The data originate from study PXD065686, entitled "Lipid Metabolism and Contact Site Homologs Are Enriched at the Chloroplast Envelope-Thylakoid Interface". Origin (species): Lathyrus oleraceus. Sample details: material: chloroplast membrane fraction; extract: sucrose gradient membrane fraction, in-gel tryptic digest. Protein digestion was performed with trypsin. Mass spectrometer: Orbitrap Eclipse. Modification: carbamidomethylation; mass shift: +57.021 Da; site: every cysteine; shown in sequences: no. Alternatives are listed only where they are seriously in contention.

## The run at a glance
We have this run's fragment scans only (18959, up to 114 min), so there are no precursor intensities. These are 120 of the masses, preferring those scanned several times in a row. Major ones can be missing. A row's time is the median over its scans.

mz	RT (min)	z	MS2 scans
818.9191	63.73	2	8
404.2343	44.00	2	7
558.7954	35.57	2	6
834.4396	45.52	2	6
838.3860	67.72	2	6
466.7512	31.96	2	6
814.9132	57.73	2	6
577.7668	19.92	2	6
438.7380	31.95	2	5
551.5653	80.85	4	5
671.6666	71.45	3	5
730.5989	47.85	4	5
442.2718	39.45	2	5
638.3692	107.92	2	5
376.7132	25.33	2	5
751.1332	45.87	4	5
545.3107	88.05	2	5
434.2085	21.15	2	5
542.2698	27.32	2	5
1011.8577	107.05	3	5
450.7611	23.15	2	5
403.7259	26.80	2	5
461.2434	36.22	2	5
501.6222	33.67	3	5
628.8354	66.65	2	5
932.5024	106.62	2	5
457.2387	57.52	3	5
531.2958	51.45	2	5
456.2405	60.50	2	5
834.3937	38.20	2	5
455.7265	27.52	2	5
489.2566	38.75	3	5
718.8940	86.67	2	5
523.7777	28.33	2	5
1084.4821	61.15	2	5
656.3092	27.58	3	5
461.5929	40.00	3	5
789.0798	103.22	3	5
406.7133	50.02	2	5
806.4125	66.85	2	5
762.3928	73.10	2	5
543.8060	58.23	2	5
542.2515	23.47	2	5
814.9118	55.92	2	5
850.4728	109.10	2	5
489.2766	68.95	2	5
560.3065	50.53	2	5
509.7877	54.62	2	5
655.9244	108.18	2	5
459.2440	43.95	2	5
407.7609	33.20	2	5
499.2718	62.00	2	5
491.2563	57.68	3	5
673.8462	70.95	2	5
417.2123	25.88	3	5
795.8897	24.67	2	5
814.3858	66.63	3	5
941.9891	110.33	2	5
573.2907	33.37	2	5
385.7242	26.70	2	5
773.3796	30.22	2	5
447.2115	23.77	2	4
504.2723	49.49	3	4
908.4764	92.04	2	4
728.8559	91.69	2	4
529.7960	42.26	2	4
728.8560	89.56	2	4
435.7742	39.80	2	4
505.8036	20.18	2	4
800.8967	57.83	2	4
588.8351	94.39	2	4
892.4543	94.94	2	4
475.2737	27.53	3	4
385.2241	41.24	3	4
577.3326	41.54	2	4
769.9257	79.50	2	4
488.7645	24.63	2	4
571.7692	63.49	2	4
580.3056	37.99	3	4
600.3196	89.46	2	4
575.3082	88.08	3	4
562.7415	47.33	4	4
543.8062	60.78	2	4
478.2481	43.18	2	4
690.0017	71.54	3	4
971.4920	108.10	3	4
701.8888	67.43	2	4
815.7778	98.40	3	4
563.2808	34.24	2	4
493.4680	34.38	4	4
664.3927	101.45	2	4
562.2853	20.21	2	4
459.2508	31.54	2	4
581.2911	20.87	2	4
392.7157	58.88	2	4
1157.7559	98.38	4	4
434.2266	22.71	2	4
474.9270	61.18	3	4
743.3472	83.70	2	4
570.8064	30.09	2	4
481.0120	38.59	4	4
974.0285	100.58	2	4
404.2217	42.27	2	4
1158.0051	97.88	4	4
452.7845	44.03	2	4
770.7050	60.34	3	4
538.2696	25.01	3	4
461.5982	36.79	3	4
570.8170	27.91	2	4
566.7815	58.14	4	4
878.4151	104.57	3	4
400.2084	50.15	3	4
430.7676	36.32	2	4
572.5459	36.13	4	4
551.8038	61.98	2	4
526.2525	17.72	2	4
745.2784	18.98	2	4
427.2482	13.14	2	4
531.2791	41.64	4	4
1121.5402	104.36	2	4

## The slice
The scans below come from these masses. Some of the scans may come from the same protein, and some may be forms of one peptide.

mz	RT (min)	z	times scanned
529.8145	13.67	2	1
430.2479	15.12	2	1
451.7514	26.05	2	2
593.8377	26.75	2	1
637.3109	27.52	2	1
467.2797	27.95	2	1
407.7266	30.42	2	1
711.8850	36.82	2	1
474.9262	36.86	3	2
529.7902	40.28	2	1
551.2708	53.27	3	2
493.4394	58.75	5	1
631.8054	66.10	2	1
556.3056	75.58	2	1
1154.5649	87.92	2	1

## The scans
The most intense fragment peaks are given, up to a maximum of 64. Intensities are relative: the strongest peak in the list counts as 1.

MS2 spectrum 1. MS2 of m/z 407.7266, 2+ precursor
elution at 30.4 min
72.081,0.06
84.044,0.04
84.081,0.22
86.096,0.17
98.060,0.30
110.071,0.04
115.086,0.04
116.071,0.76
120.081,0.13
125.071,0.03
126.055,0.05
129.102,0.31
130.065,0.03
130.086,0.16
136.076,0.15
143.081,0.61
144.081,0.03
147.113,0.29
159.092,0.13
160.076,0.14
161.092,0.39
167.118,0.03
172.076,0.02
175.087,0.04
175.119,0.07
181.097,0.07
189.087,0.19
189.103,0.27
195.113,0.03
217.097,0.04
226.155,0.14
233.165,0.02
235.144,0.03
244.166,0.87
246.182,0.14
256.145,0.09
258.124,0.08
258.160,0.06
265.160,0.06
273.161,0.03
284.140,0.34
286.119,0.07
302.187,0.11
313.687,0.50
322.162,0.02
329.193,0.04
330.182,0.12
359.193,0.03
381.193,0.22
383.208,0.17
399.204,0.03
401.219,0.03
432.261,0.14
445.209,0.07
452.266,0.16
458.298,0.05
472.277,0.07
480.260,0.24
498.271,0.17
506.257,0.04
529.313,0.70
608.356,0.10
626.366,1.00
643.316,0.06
Interpreted peaks:
y5 626.37
y4 529.31
y5^2 313.69
a2 161.09
y1-18 129.10
y1 147.11
PPWV internal 480.26
immonium K-17 84.08
PPW internal 381.19
b2 189.09
PWV internal 383.21
y1-17 130.09
y3 432.26
y2 246.18
immonium W 159.09
y4^2 265.16
immonium V 72.08
Top hit: STPPWVK (very strong)

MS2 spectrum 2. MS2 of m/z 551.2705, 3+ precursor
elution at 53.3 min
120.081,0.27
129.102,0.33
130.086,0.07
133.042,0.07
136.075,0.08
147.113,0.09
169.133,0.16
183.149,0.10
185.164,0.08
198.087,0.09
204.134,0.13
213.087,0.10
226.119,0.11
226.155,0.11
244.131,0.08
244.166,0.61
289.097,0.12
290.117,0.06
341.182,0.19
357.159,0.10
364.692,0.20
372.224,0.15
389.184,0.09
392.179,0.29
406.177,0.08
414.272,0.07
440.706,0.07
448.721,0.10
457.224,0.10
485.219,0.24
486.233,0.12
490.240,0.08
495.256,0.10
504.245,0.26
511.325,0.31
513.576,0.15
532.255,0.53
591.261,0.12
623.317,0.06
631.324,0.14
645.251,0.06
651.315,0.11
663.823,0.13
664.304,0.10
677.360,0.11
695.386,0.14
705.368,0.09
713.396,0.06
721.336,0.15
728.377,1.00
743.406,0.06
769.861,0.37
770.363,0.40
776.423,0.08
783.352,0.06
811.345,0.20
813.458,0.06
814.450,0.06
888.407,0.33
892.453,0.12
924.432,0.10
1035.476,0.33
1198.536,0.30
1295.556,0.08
Interpreted peaks:
y7 728.38
y2 244.17
y5 532.26
y13^2 M+1 770.36
y13^2 769.86
y9 1035.48
y1-18 129.10
y8 888.41
y10 1198.54
immonium F 120.08
PDKY internal 504.25
PVCGA internal 485.22
PDKYFC internal 811.35
y7^2 364.69
PDK internal 341.18
y13^3 513.58
y12^2 721.34
y4 372.22
y6 631.32
y11^2 663.82
CGA internal 289.10
y10-17^2 591.26
PDKYF internal 651.32
GAP internal 226.12
y2-18 226.16
b7 924.43
a2 183.15
PD internal 213.09
CPV internal 357.16
y1 147.11
immonium Y 136.08
DK internal 244.13
y1-17 130.09
immonium C(cam) 133.04
Top hit: LPDKYFCPVCGAPK (very strong)

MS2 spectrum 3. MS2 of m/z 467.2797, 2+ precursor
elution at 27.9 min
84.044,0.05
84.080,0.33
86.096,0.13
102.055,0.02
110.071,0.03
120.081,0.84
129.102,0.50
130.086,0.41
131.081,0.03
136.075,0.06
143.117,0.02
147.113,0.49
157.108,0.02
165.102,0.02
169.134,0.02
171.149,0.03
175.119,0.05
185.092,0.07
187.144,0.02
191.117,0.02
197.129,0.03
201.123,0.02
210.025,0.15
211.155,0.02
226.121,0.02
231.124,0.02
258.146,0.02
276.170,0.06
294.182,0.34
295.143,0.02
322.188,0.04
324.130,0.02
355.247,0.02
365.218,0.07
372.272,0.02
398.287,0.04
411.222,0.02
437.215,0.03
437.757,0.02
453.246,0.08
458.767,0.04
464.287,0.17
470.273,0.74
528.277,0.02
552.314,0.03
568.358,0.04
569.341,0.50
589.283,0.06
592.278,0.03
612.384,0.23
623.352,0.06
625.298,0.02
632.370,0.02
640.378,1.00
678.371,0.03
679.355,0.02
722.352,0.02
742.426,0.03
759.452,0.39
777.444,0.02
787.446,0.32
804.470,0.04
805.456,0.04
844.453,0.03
Interpreted peaks:
b6 640.38
immonium F 120.08
b4 470.27
y1-18 129.10
b5 569.34
y1 147.11
y1-17 130.09
a7 759.45
y2 294.18
immonium K-17 84.08
b7 787.45
a6 612.38
y4 464.29
b4-17 453.25
y3 365.22
b5-18^2 276.17
b6-17 623.35
precursor-17^2 458.77
b5-17 552.31
b3 355.25
y7 777.44
Top hit: RVVDVAFK (very strong)

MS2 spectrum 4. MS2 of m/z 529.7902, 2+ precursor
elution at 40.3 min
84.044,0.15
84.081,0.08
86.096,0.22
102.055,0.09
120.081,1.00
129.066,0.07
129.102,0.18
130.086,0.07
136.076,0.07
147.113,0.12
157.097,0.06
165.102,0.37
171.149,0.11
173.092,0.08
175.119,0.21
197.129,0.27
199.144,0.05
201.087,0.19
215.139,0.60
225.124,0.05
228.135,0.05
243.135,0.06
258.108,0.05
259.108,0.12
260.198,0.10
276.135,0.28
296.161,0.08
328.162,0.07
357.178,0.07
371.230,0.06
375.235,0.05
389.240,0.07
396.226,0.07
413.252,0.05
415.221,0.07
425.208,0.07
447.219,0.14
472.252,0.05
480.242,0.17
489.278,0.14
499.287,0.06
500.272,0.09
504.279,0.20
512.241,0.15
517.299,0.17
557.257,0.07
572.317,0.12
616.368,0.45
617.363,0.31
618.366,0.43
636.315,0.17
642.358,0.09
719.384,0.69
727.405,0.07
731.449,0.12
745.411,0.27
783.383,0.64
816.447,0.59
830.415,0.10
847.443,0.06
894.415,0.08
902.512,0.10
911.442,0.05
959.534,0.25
Interpreted peaks:
a2 215.14
y7 816.45
y5 616.37
y6 745.41
immonium L/I 86.10
y1-18 129.10
y4 517.30
immonium E-18 84.04
y1 147.11
y2 260.20
a1 102.06
y4-17 500.27
immonium K-17 84.08
b3-18 296.16
y1-17 130.09
y3 389.24
y6-18 727.41
b4-18 425.21
EVQ internal 357.18
b2 243.14
y4-18 499.29
y3-18 371.23
b2-18 225.12
Top hit: EIAEVQELK (very strong)

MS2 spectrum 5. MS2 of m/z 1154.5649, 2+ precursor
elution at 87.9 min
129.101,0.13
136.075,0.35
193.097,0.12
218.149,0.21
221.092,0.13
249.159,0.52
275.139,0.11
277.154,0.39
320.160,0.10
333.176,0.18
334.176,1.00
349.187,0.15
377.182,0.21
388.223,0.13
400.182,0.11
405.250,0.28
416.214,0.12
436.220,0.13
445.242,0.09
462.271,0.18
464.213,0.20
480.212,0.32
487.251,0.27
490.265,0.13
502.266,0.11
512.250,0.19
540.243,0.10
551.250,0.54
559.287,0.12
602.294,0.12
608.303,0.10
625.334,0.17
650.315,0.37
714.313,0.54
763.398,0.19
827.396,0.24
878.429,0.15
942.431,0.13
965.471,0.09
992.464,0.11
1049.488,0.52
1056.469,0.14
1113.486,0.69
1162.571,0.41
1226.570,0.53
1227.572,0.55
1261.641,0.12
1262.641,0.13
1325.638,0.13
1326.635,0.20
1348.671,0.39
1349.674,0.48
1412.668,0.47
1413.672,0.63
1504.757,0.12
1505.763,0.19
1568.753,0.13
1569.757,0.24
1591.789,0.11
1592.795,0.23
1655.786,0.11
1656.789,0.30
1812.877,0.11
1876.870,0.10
Interpreted peaks:
b3 334.18
y10 1113.49
y13 M+1 1413.67
y11 M+1 1227.57
y5 551.25
y6 714.31
y11 1226.57
y10-64 1049.49
a2 249.16
b14-17 1349.67
y13 1412.67
y11-64 1162.57
b2 277.15
y13-64 1348.67
y6-64 650.32
immonium Y 136.08
y4 480.21
y5-64 487.25
y7 827.40
y15 M+1 1569.76
YGVG internal 377.18
y2 218.15
y12 M+1 1326.64
y15-64 M+1 1505.76
y7-64 763.40
y3 333.18
a5 462.27
y8-64 878.43
y9 1056.47
y12-64 M+1 1262.64
y12 1325.64
YG internal 221.09
y1-18 129.10
y15 1568.75
b5 490.27
y4-64 416.21
y12-64 1261.64
y15-64 1504.76
YG-28 internal 193.10
y9-64 992.46
y16 1655.79
y16-64 1591.79
LGND internal 400.18
YGV internal 320.16
b10-18 965.47
Top hit: IYGVGYSGVSVLGNDIYAM[Oxidation]DAK (very strong)

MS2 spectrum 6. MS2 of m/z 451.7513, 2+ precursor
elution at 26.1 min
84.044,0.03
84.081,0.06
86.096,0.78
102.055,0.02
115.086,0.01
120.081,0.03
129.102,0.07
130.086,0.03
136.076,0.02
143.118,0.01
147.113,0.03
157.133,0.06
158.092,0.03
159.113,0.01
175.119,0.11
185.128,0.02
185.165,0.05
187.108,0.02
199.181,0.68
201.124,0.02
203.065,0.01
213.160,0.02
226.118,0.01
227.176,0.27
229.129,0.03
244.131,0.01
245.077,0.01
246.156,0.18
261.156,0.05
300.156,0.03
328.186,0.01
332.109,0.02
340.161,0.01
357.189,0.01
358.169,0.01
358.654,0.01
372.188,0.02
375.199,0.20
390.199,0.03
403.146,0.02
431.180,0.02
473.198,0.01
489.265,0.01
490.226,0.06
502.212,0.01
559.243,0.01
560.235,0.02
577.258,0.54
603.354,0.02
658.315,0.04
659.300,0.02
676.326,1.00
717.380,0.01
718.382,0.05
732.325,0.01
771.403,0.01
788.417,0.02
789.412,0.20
Interpreted peaks:
y6 676.33
immonium L/I 86.10
a2 199.18
y5 577.26
b2 227.18
y3 375.20
y7 789.41
y2 246.16
y1 175.12
y4 490.23
LV-28 internal 185.17
y6-18 658.32
immonium E-18 84.04
y1-17 158.09
y2-17 229.13
SDE internal 332.11
immonium E 102.06
LV internal 213.16
VS internal 187.11
SDEA internal 403.15
y5-17 560.24
y6-17 659.30
VSDE internal 431.18
VS-28 internal 159.11
y3-18 357.19
y4-17 473.20
DE internal 245.08
SD internal 203.07
y7-18 771.40
y5-18 559.24
y3-17 358.17
Top hit: LLVSDEAR (very strong)
Probably mixed in: IADLVENK (2+, m/z 451.25): y1 147.11, b2 185.13, y2 261.16, b3 300.16, y3 390.20, y4 489.27, y6 717.38, y7 788.42

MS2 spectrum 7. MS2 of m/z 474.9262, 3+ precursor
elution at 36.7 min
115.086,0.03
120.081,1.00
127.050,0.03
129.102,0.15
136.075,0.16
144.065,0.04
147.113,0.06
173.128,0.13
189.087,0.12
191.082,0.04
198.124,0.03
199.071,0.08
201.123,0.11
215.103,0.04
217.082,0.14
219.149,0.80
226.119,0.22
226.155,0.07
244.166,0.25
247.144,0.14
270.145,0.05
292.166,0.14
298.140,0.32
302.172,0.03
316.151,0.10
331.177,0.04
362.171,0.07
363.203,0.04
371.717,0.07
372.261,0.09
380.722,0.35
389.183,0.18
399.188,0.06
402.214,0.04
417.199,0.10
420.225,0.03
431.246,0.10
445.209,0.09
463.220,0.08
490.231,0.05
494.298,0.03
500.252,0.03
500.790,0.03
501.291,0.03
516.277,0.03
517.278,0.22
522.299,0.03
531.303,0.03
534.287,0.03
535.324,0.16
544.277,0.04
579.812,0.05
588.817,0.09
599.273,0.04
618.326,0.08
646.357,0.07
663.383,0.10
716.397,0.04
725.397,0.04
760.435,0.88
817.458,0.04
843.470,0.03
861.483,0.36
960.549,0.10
Interpreted peaks:
immonium F 120.08
y6 760.44
a2 219.15
y7 861.48
y6^2 380.72
VDT-18 internal 298.14
y2 244.17
PQ internal 226.12
PQYK internal 517.28
PQY internal 389.18
immonium Y 136.08
y4 535.32
y1-18 129.10
DT internal 217.08
YK internal 292.17
b2 247.14
TV-28 internal 173.13
DT-28 internal 189.09
TV internal 201.12
DTVT internal 417.20
y5 663.38
y7^2 431.25
VDT internal 316.15
y8 960.55
y3 372.26
b4-18 445.21
y10^2 588.82
b4 463.22
DT-18 internal 199.07
y5-17 646.36
b3 362.17
y2-18 226.16
y1 147.11
TPQY internal 490.23
y10-18^2 579.81
b5-18 544.28
VD internal 215.10
TVT internal 302.17
y9^2 531.30
QYK internal 420.23
y7-18 843.47
PQ-28 internal 198.12
y9-18^2 522.30
Top hit: FVDTVTPQYKPK (very strong)

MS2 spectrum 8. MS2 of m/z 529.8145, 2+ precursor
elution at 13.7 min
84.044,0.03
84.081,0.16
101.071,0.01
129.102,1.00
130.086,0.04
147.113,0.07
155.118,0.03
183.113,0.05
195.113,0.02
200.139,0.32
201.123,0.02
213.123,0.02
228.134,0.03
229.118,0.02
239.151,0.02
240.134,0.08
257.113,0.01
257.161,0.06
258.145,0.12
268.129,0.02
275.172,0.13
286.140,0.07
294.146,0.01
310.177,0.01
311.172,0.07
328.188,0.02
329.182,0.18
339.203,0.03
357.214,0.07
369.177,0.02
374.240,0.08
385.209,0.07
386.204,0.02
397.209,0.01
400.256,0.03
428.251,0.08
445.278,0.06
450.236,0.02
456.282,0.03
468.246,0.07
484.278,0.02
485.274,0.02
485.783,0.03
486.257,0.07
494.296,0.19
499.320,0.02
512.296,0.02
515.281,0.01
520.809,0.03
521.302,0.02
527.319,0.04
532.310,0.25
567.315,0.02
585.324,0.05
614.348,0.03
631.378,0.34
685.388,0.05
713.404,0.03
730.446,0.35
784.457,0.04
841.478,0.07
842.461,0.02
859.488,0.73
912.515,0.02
Interpreted peaks:
y1-18 129.10
y8 859.49
y7 730.45
y6 631.38
b2 200.14
y5 532.31
y9^2 494.30
b3 329.18
immonium K-17 84.08
y2 275.17
y2-17 258.15
y3 374.24
b4 428.25
y8-18 841.48
y1 147.11
y3-17 357.21
b3-18 311.17
y4 445.28
y2-18 257.16
b2-17 183.11
b7 685.39
y1-17 130.09
b5 527.32
b8 784.46
KEVV internal 456.28
y9-17^2 485.78
b6 614.35
VQ internal 228.13
immonium E-18 84.04
precursor-18^2 520.81
a4 400.26
SAVQ internal 386.20
y8-17 842.46
b9 912.52
precursor-17^2 521.30
EV internal 229.12
EV-28 internal 201.12
EVV internal 328.19
immonium Q 101.07
y5-17 515.28
EVV-18 internal 310.18
Top hit: AKEVVSAVQK (very strong)

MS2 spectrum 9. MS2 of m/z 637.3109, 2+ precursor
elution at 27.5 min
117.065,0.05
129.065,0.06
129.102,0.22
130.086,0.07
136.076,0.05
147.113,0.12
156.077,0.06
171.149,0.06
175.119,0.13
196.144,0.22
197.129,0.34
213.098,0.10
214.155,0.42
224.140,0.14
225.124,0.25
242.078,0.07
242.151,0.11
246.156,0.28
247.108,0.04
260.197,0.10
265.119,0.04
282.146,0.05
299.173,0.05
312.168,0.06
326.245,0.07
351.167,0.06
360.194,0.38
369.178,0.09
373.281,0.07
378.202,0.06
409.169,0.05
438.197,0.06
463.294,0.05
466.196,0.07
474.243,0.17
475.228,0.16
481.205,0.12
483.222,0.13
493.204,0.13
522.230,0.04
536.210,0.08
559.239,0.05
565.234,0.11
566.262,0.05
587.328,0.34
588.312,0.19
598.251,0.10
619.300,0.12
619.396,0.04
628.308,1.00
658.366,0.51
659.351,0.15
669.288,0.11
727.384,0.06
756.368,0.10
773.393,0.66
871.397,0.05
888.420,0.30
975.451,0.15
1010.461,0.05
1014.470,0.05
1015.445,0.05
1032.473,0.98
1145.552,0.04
Interpreted peaks:
precursor-18^2 628.31
y10 1032.47
y7 773.39
a2 214.16
y8 888.42
y2 246.16
b2-17 225.12
y5 588.31
y4 475.23
y9 975.45
y6 659.35
b2-18 224.14
y1 175.12
b5-18 483.22
b2 242.15
b7-17 669.29
b6-17 598.25
y7-17 756.37
b4-17 369.18
b10-18 1010.46
b3-17 282.15
y8-17 871.40
y10-17 1015.45
y10-18 1014.47
b3 299.17
y11 1145.55
Top hit: QLGSDNALN[Deamidated]NAR (moderate); QLGSDNALNN[Deamidated]AR (very weak)
The peaks do not settle the modification site.

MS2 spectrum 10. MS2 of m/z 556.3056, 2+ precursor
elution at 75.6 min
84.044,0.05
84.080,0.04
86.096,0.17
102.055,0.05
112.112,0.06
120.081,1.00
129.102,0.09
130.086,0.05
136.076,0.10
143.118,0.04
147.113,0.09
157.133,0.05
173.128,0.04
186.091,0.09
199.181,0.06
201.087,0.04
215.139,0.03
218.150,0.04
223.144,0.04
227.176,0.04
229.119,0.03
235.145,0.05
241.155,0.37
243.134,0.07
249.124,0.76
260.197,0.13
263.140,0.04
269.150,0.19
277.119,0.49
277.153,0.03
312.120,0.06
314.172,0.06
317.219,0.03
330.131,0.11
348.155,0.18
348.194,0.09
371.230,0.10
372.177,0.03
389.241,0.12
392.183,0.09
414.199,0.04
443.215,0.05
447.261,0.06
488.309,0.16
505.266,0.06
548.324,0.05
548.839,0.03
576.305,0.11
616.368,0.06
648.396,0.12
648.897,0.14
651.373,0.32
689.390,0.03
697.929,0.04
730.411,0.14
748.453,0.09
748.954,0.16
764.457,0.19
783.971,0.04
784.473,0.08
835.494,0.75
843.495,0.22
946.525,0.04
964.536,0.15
Interpreted peaks:
immonium F 120.08
a2 249.12
y7 835.49
b2 277.12
y5 651.37
y6 764.46
b3 348.16
immonium L/I 86.10
y4 488.31
y8 964.54
y2 260.20
y3 389.24
y3-18 371.23
immonium Y 136.08
y1 147.11
YVE internal 392.18
ALY internal 348.19
y1-18 129.10
EL internal 243.13
ALYV internal 447.26
LYVE internal 505.27
EAL internal 314.17
immonium E 102.06
immonium E-18 84.04
y1-17 130.09
YV-28 internal 235.15
YV internal 263.14
immonium K-17 84.08
EA internal 201.09
y8-18 946.53
VE internal 229.12
EL-28 internal 215.14
LY internal 277.15
Top hit: FEALYVELK (very strong)

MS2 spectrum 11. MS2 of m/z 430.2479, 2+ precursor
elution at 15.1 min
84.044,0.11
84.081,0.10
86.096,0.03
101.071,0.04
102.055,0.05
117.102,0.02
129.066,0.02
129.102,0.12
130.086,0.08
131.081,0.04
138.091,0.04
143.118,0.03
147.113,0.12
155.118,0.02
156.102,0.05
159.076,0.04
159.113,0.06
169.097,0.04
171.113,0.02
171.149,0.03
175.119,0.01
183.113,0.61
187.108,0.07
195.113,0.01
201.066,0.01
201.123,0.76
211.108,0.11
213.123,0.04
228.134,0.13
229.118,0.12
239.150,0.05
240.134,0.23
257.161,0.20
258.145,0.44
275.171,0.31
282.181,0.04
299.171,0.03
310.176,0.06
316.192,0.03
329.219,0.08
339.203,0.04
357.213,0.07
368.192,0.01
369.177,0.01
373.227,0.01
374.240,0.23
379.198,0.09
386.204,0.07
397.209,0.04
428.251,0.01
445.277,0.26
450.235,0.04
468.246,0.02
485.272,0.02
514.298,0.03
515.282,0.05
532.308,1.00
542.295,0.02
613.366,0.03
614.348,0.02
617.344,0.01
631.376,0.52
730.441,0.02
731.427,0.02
Compared with scan 8, this peptide measures about 199.13 Da lighter. Shared peaks include scan 8's y1, y2, y3, y4, y5, y6 and y7. Shifted by that mass: scan 8's b4 to 229.12 (b2 here).
Interpreted peaks:
y5 532.31
a2 201.12
y6 631.38
y2-17 258.15
y2 275.17
y4 445.28
y3 374.24
y2-18 257.16
VQ internal 228.13
y1-18 129.10
y1 147.11
b2 229.12
b2-18 211.11
immonium E-18 84.04
immonium K-17 84.08
y1-17 130.09
SAVQ internal 386.20
y3-17 357.21
VS internal 187.11
VS-28 internal 159.11
b3-18 310.18
a1 102.06
y5-17 515.28
immonium Q 101.07
SA internal 159.08
VS-18 internal 169.10
b4-18 397.21
SA-28 internal 131.08
AV-28 internal 143.12
y5-18 514.30
AVQ internal 299.17
y6-18 613.37
y6^2 316.19
y7 730.44
y6-17 614.35
AV internal 171.11
b5-18 468.25
y4-17 428.25
Top hit: EVVSAVQK (very strong)

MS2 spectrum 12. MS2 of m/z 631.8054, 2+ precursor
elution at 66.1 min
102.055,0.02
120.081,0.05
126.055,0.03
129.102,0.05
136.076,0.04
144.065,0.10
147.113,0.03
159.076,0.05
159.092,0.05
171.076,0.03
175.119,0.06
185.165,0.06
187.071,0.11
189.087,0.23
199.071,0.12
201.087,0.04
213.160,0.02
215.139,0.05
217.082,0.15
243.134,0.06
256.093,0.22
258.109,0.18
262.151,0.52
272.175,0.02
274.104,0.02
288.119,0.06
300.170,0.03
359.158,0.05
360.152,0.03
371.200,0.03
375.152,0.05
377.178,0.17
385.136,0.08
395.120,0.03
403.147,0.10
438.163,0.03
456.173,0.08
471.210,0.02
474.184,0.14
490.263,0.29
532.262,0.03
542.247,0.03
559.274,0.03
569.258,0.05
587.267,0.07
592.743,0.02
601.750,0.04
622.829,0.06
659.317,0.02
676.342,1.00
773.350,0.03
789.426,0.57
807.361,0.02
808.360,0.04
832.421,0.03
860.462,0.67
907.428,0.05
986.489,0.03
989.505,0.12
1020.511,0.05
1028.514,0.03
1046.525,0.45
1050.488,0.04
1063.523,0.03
Interpreted peaks:
y5 676.34
y7 860.46
y6 789.43
y2 262.15
y9 1046.53
y4 490.26
a2 189.09
b3-18 256.09
GEA internal 258.11
y3 377.18
b2 217.08
b5 474.18
y8 989.51
b2-18 199.07
GE internal 187.07
b4 403.15
b5-18 456.17
b4-18 385.14
b6 587.27
TGE internal 288.12
y1 175.12
b6-18 569.26
TGEA internal 359.16
immonium W 159.09
TG internal 159.08
a4 375.15
EA internal 201.09
LW internal 300.17
b7 773.35
y3-17 360.15
a6 559.27
y9-18 1028.51
b3 274.10
y5-17 659.32
LW-28 internal 272.18
immonium E 102.06
Top hit: DTGEALWIDSR (very strong)

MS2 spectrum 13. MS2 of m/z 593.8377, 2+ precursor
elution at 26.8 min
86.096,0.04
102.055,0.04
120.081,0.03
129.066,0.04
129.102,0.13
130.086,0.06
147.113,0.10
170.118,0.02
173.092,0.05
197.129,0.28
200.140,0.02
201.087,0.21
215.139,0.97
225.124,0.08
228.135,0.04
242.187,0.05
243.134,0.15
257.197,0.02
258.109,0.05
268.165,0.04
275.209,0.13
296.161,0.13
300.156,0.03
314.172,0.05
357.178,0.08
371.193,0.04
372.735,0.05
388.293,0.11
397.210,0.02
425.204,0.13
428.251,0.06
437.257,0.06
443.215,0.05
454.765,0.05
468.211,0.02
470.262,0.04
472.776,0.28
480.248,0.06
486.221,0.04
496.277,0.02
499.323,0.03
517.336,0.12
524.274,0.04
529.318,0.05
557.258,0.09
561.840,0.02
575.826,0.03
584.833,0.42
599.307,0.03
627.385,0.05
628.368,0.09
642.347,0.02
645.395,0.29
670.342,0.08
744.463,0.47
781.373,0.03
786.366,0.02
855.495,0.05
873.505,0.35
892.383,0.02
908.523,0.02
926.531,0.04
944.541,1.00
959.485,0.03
Against scan 4, the neutral mass is about 128.10 Da heavier. The peaks in common include that scan's b2 and y1. Moved by the same mass: scan 4's y2 to 388.29 (y3 here), y3 to 517.34 (y4 here), y4 to 645.40 (y5 here), y5 to 744.46 (y6 here), y6 to 873.51 (y7 here).
Interpreted peaks:
y8 944.54
a2 215.14
y6 744.46
precursor-18^2 584.83
y7 873.51
y5 645.40
y8^2 472.78
AE internal 201.09
b2 243.13
b4-18 425.20
b3-18 296.16
y2 275.21
y1-18 129.10
y4 517.34
y3 388.29
y1 147.11
y5-17 628.37
b6 670.34
b2-18 225.12
EVQ internal 357.18
y7-18^2 428.25
y1-17 130.09
y7^2 437.26
AE-28 internal 173.09
y5-18 627.39
QE internal 258.11
b3 314.17
y9^2 529.32
b4 443.22
y7-18 855.50
LK internal 242.19
y6^2 372.74
y8-18 926.53
b5-18 524.27
a1 102.06
QEL internal 371.19
immonium L/I 86.10
EVQE internal 486.22
VQEL internal 470.26
VQ internal 228.14
b7-18 781.37
AEV internal 300.16
y4-18 499.32
y2-18 257.20
a6 642.35
VQ-28 internal 200.14
Top hit: EIAEVQELKK (very strong)

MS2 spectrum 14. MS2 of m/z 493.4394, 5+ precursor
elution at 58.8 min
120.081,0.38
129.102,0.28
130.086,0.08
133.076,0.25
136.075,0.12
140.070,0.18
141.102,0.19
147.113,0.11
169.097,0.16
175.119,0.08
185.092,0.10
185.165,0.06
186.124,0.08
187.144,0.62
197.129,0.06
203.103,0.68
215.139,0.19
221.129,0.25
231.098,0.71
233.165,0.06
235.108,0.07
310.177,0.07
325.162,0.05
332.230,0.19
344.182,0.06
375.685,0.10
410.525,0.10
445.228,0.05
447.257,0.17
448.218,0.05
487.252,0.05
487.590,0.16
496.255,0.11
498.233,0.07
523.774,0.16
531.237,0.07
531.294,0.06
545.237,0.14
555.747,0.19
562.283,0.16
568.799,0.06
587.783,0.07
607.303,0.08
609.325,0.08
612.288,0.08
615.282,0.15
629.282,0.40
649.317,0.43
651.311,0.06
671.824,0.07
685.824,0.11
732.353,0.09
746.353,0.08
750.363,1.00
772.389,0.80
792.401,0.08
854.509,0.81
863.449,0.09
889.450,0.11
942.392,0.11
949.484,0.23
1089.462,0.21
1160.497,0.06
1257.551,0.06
Interpreted peaks:
y7 750.36
b2 231.10
a2 203.10
y6 649.32
immonium F 120.08
y1-18 129.10
y3 332.23
y4 447.26
y5 562.28
y1 147.11
y7^2 375.69
y8 863.45
y7-18 732.35
b6 609.33
y1-17 130.09
y17^3 651.31
b3 344.18
y6^2 325.16
Top hit: TELPAPSHDKDFDFITSDDGKK (very strong)

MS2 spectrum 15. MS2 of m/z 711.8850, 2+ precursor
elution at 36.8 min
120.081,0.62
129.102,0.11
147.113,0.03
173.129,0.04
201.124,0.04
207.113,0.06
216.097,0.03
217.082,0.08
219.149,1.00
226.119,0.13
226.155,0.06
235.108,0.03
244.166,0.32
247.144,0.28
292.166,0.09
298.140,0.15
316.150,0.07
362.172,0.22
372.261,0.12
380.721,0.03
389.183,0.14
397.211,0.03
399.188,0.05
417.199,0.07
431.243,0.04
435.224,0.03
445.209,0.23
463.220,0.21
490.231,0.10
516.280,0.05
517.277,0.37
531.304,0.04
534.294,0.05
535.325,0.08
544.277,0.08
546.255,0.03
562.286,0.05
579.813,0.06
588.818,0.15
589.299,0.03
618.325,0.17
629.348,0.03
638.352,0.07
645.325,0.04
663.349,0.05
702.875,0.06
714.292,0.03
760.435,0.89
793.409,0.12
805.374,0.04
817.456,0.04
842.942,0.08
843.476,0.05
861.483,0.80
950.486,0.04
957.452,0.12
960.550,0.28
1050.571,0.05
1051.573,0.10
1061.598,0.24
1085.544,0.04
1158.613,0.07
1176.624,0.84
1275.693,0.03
Same neutral mass as scan 7, at another charge and at about the same time. Shared peaks include scan 7's y4, y6, y6^2, y7, y7^2, y8, y9^2 and y10^2.
Interpreted peaks:
a2 219.15
y6 760.44
y10 1176.62
y7 861.48
immonium F 120.08
PQYK internal 517.28
y2 244.17
b2 247.14
y8 960.55
y9 1061.60
b4-18 445.21
b3 362.17
b4 463.22
VDT-18 internal 298.14
y10^2 588.82
PQY internal 389.18
PQ internal 226.12
y3 372.26
y1-18 129.10
TPQY internal 490.23
YK internal 292.17
b5-18 544.28
y4 535.33
DT internal 217.08
y11^2 638.35
y10-18 1158.61
VDT internal 316.15
DTVT internal 417.20
y2-18 226.16
precursor-18^2 702.88
y10-18^2 579.81
b5 562.29
a5 534.29
y7-18 843.48
y9^2 531.30
TV internal 201.12
TV-28 internal 173.13
b6-18 645.33
y7^2 431.24
a4 435.22
y1 147.11
y6^2 380.72
y11-18^2 629.35
y11 1275.69
Top hit: FVDTVTPQYKPK (very strong)

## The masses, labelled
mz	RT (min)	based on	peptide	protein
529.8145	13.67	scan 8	AKEVVSAVQK	Small ribosomal subunit protein uS5c (A0A9D4ZVY5)
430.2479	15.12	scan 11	EVVSAVQK	Small ribosomal subunit protein uS5c (A0A9D4ZVY5)
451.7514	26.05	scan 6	LLVSDEAR	ATP synthase subunit d, mitochondrial (A0A9D4WDD3)
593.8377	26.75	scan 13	EIAEVQELKK	ATP synthase subunit d, mitochondrial (A0A9D4WDD3)
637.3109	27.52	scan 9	QLGSDNALN[Deamidated]NAR (site uncertain)	Small ribosomal subunit protein uS5c (A0A9D4ZVY5)
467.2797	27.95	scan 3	RVVDVAFK	ATP synthase subunit d, mitochondrial (A0A9D4WDD3)
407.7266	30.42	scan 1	STPPWVK	Uncharacterized protein (A0A9D4W4R7)
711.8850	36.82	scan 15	FVDTVTPQYKPK	ATP synthase subunit d, mitochondrial (A0A9D4WDD3)
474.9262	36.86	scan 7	FVDTVTPQYKPK	ATP synthase subunit d, mitochondrial (A0A9D4WDD3)
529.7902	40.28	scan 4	EIAEVQELK	ATP synthase subunit d, mitochondrial (A0A9D4WDD3)
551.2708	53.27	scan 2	LPDKYFCPVCGAPK	Rubredoxin-like domain-containing protein (A0A9D4WN23)
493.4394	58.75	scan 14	TELPAPSHDKDFDFITSDDGKK	Uncharacterized protein (A0A9D4W4R7)
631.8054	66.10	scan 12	DTGEALWIDSR	Uncharacterized protein (A0A9D4W4R7)
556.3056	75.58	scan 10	FEALYVELK	ATP synthase subunit d, mitochondrial (A0A9D4WDD3)
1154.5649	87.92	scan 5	IYGVGYSGVSVLGNDIYAM[Oxidation]DAK	Small ribosomal subunit protein uS5c (A0A9D4ZVY5)

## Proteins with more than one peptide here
- Scans 1, 12 and 14: 3 peptides of Uncharacterized protein (KIW84_061605, A0A9D4W4R7). These scans cover residues 173-194 and 238-255 of its 288 residues.
- Scans 3, 4, 6, 7, 10, 13 and 15: 6 peptides of ATP synthase subunit d, mitochondrial (KIW84_065019, A0A9D4WDD3). These scans cover residues 7-14, 27-34, 91-111 and 127-136 of its 168 residues.
- Scans 5, 8, 9 and 11: 4 peptides of Small ribosomal subunit protein uS5c (KIW84_072995, A0A9D4ZVY5). These scans cover residues 116-137, 200-209 and 275-286 of its 314 residues.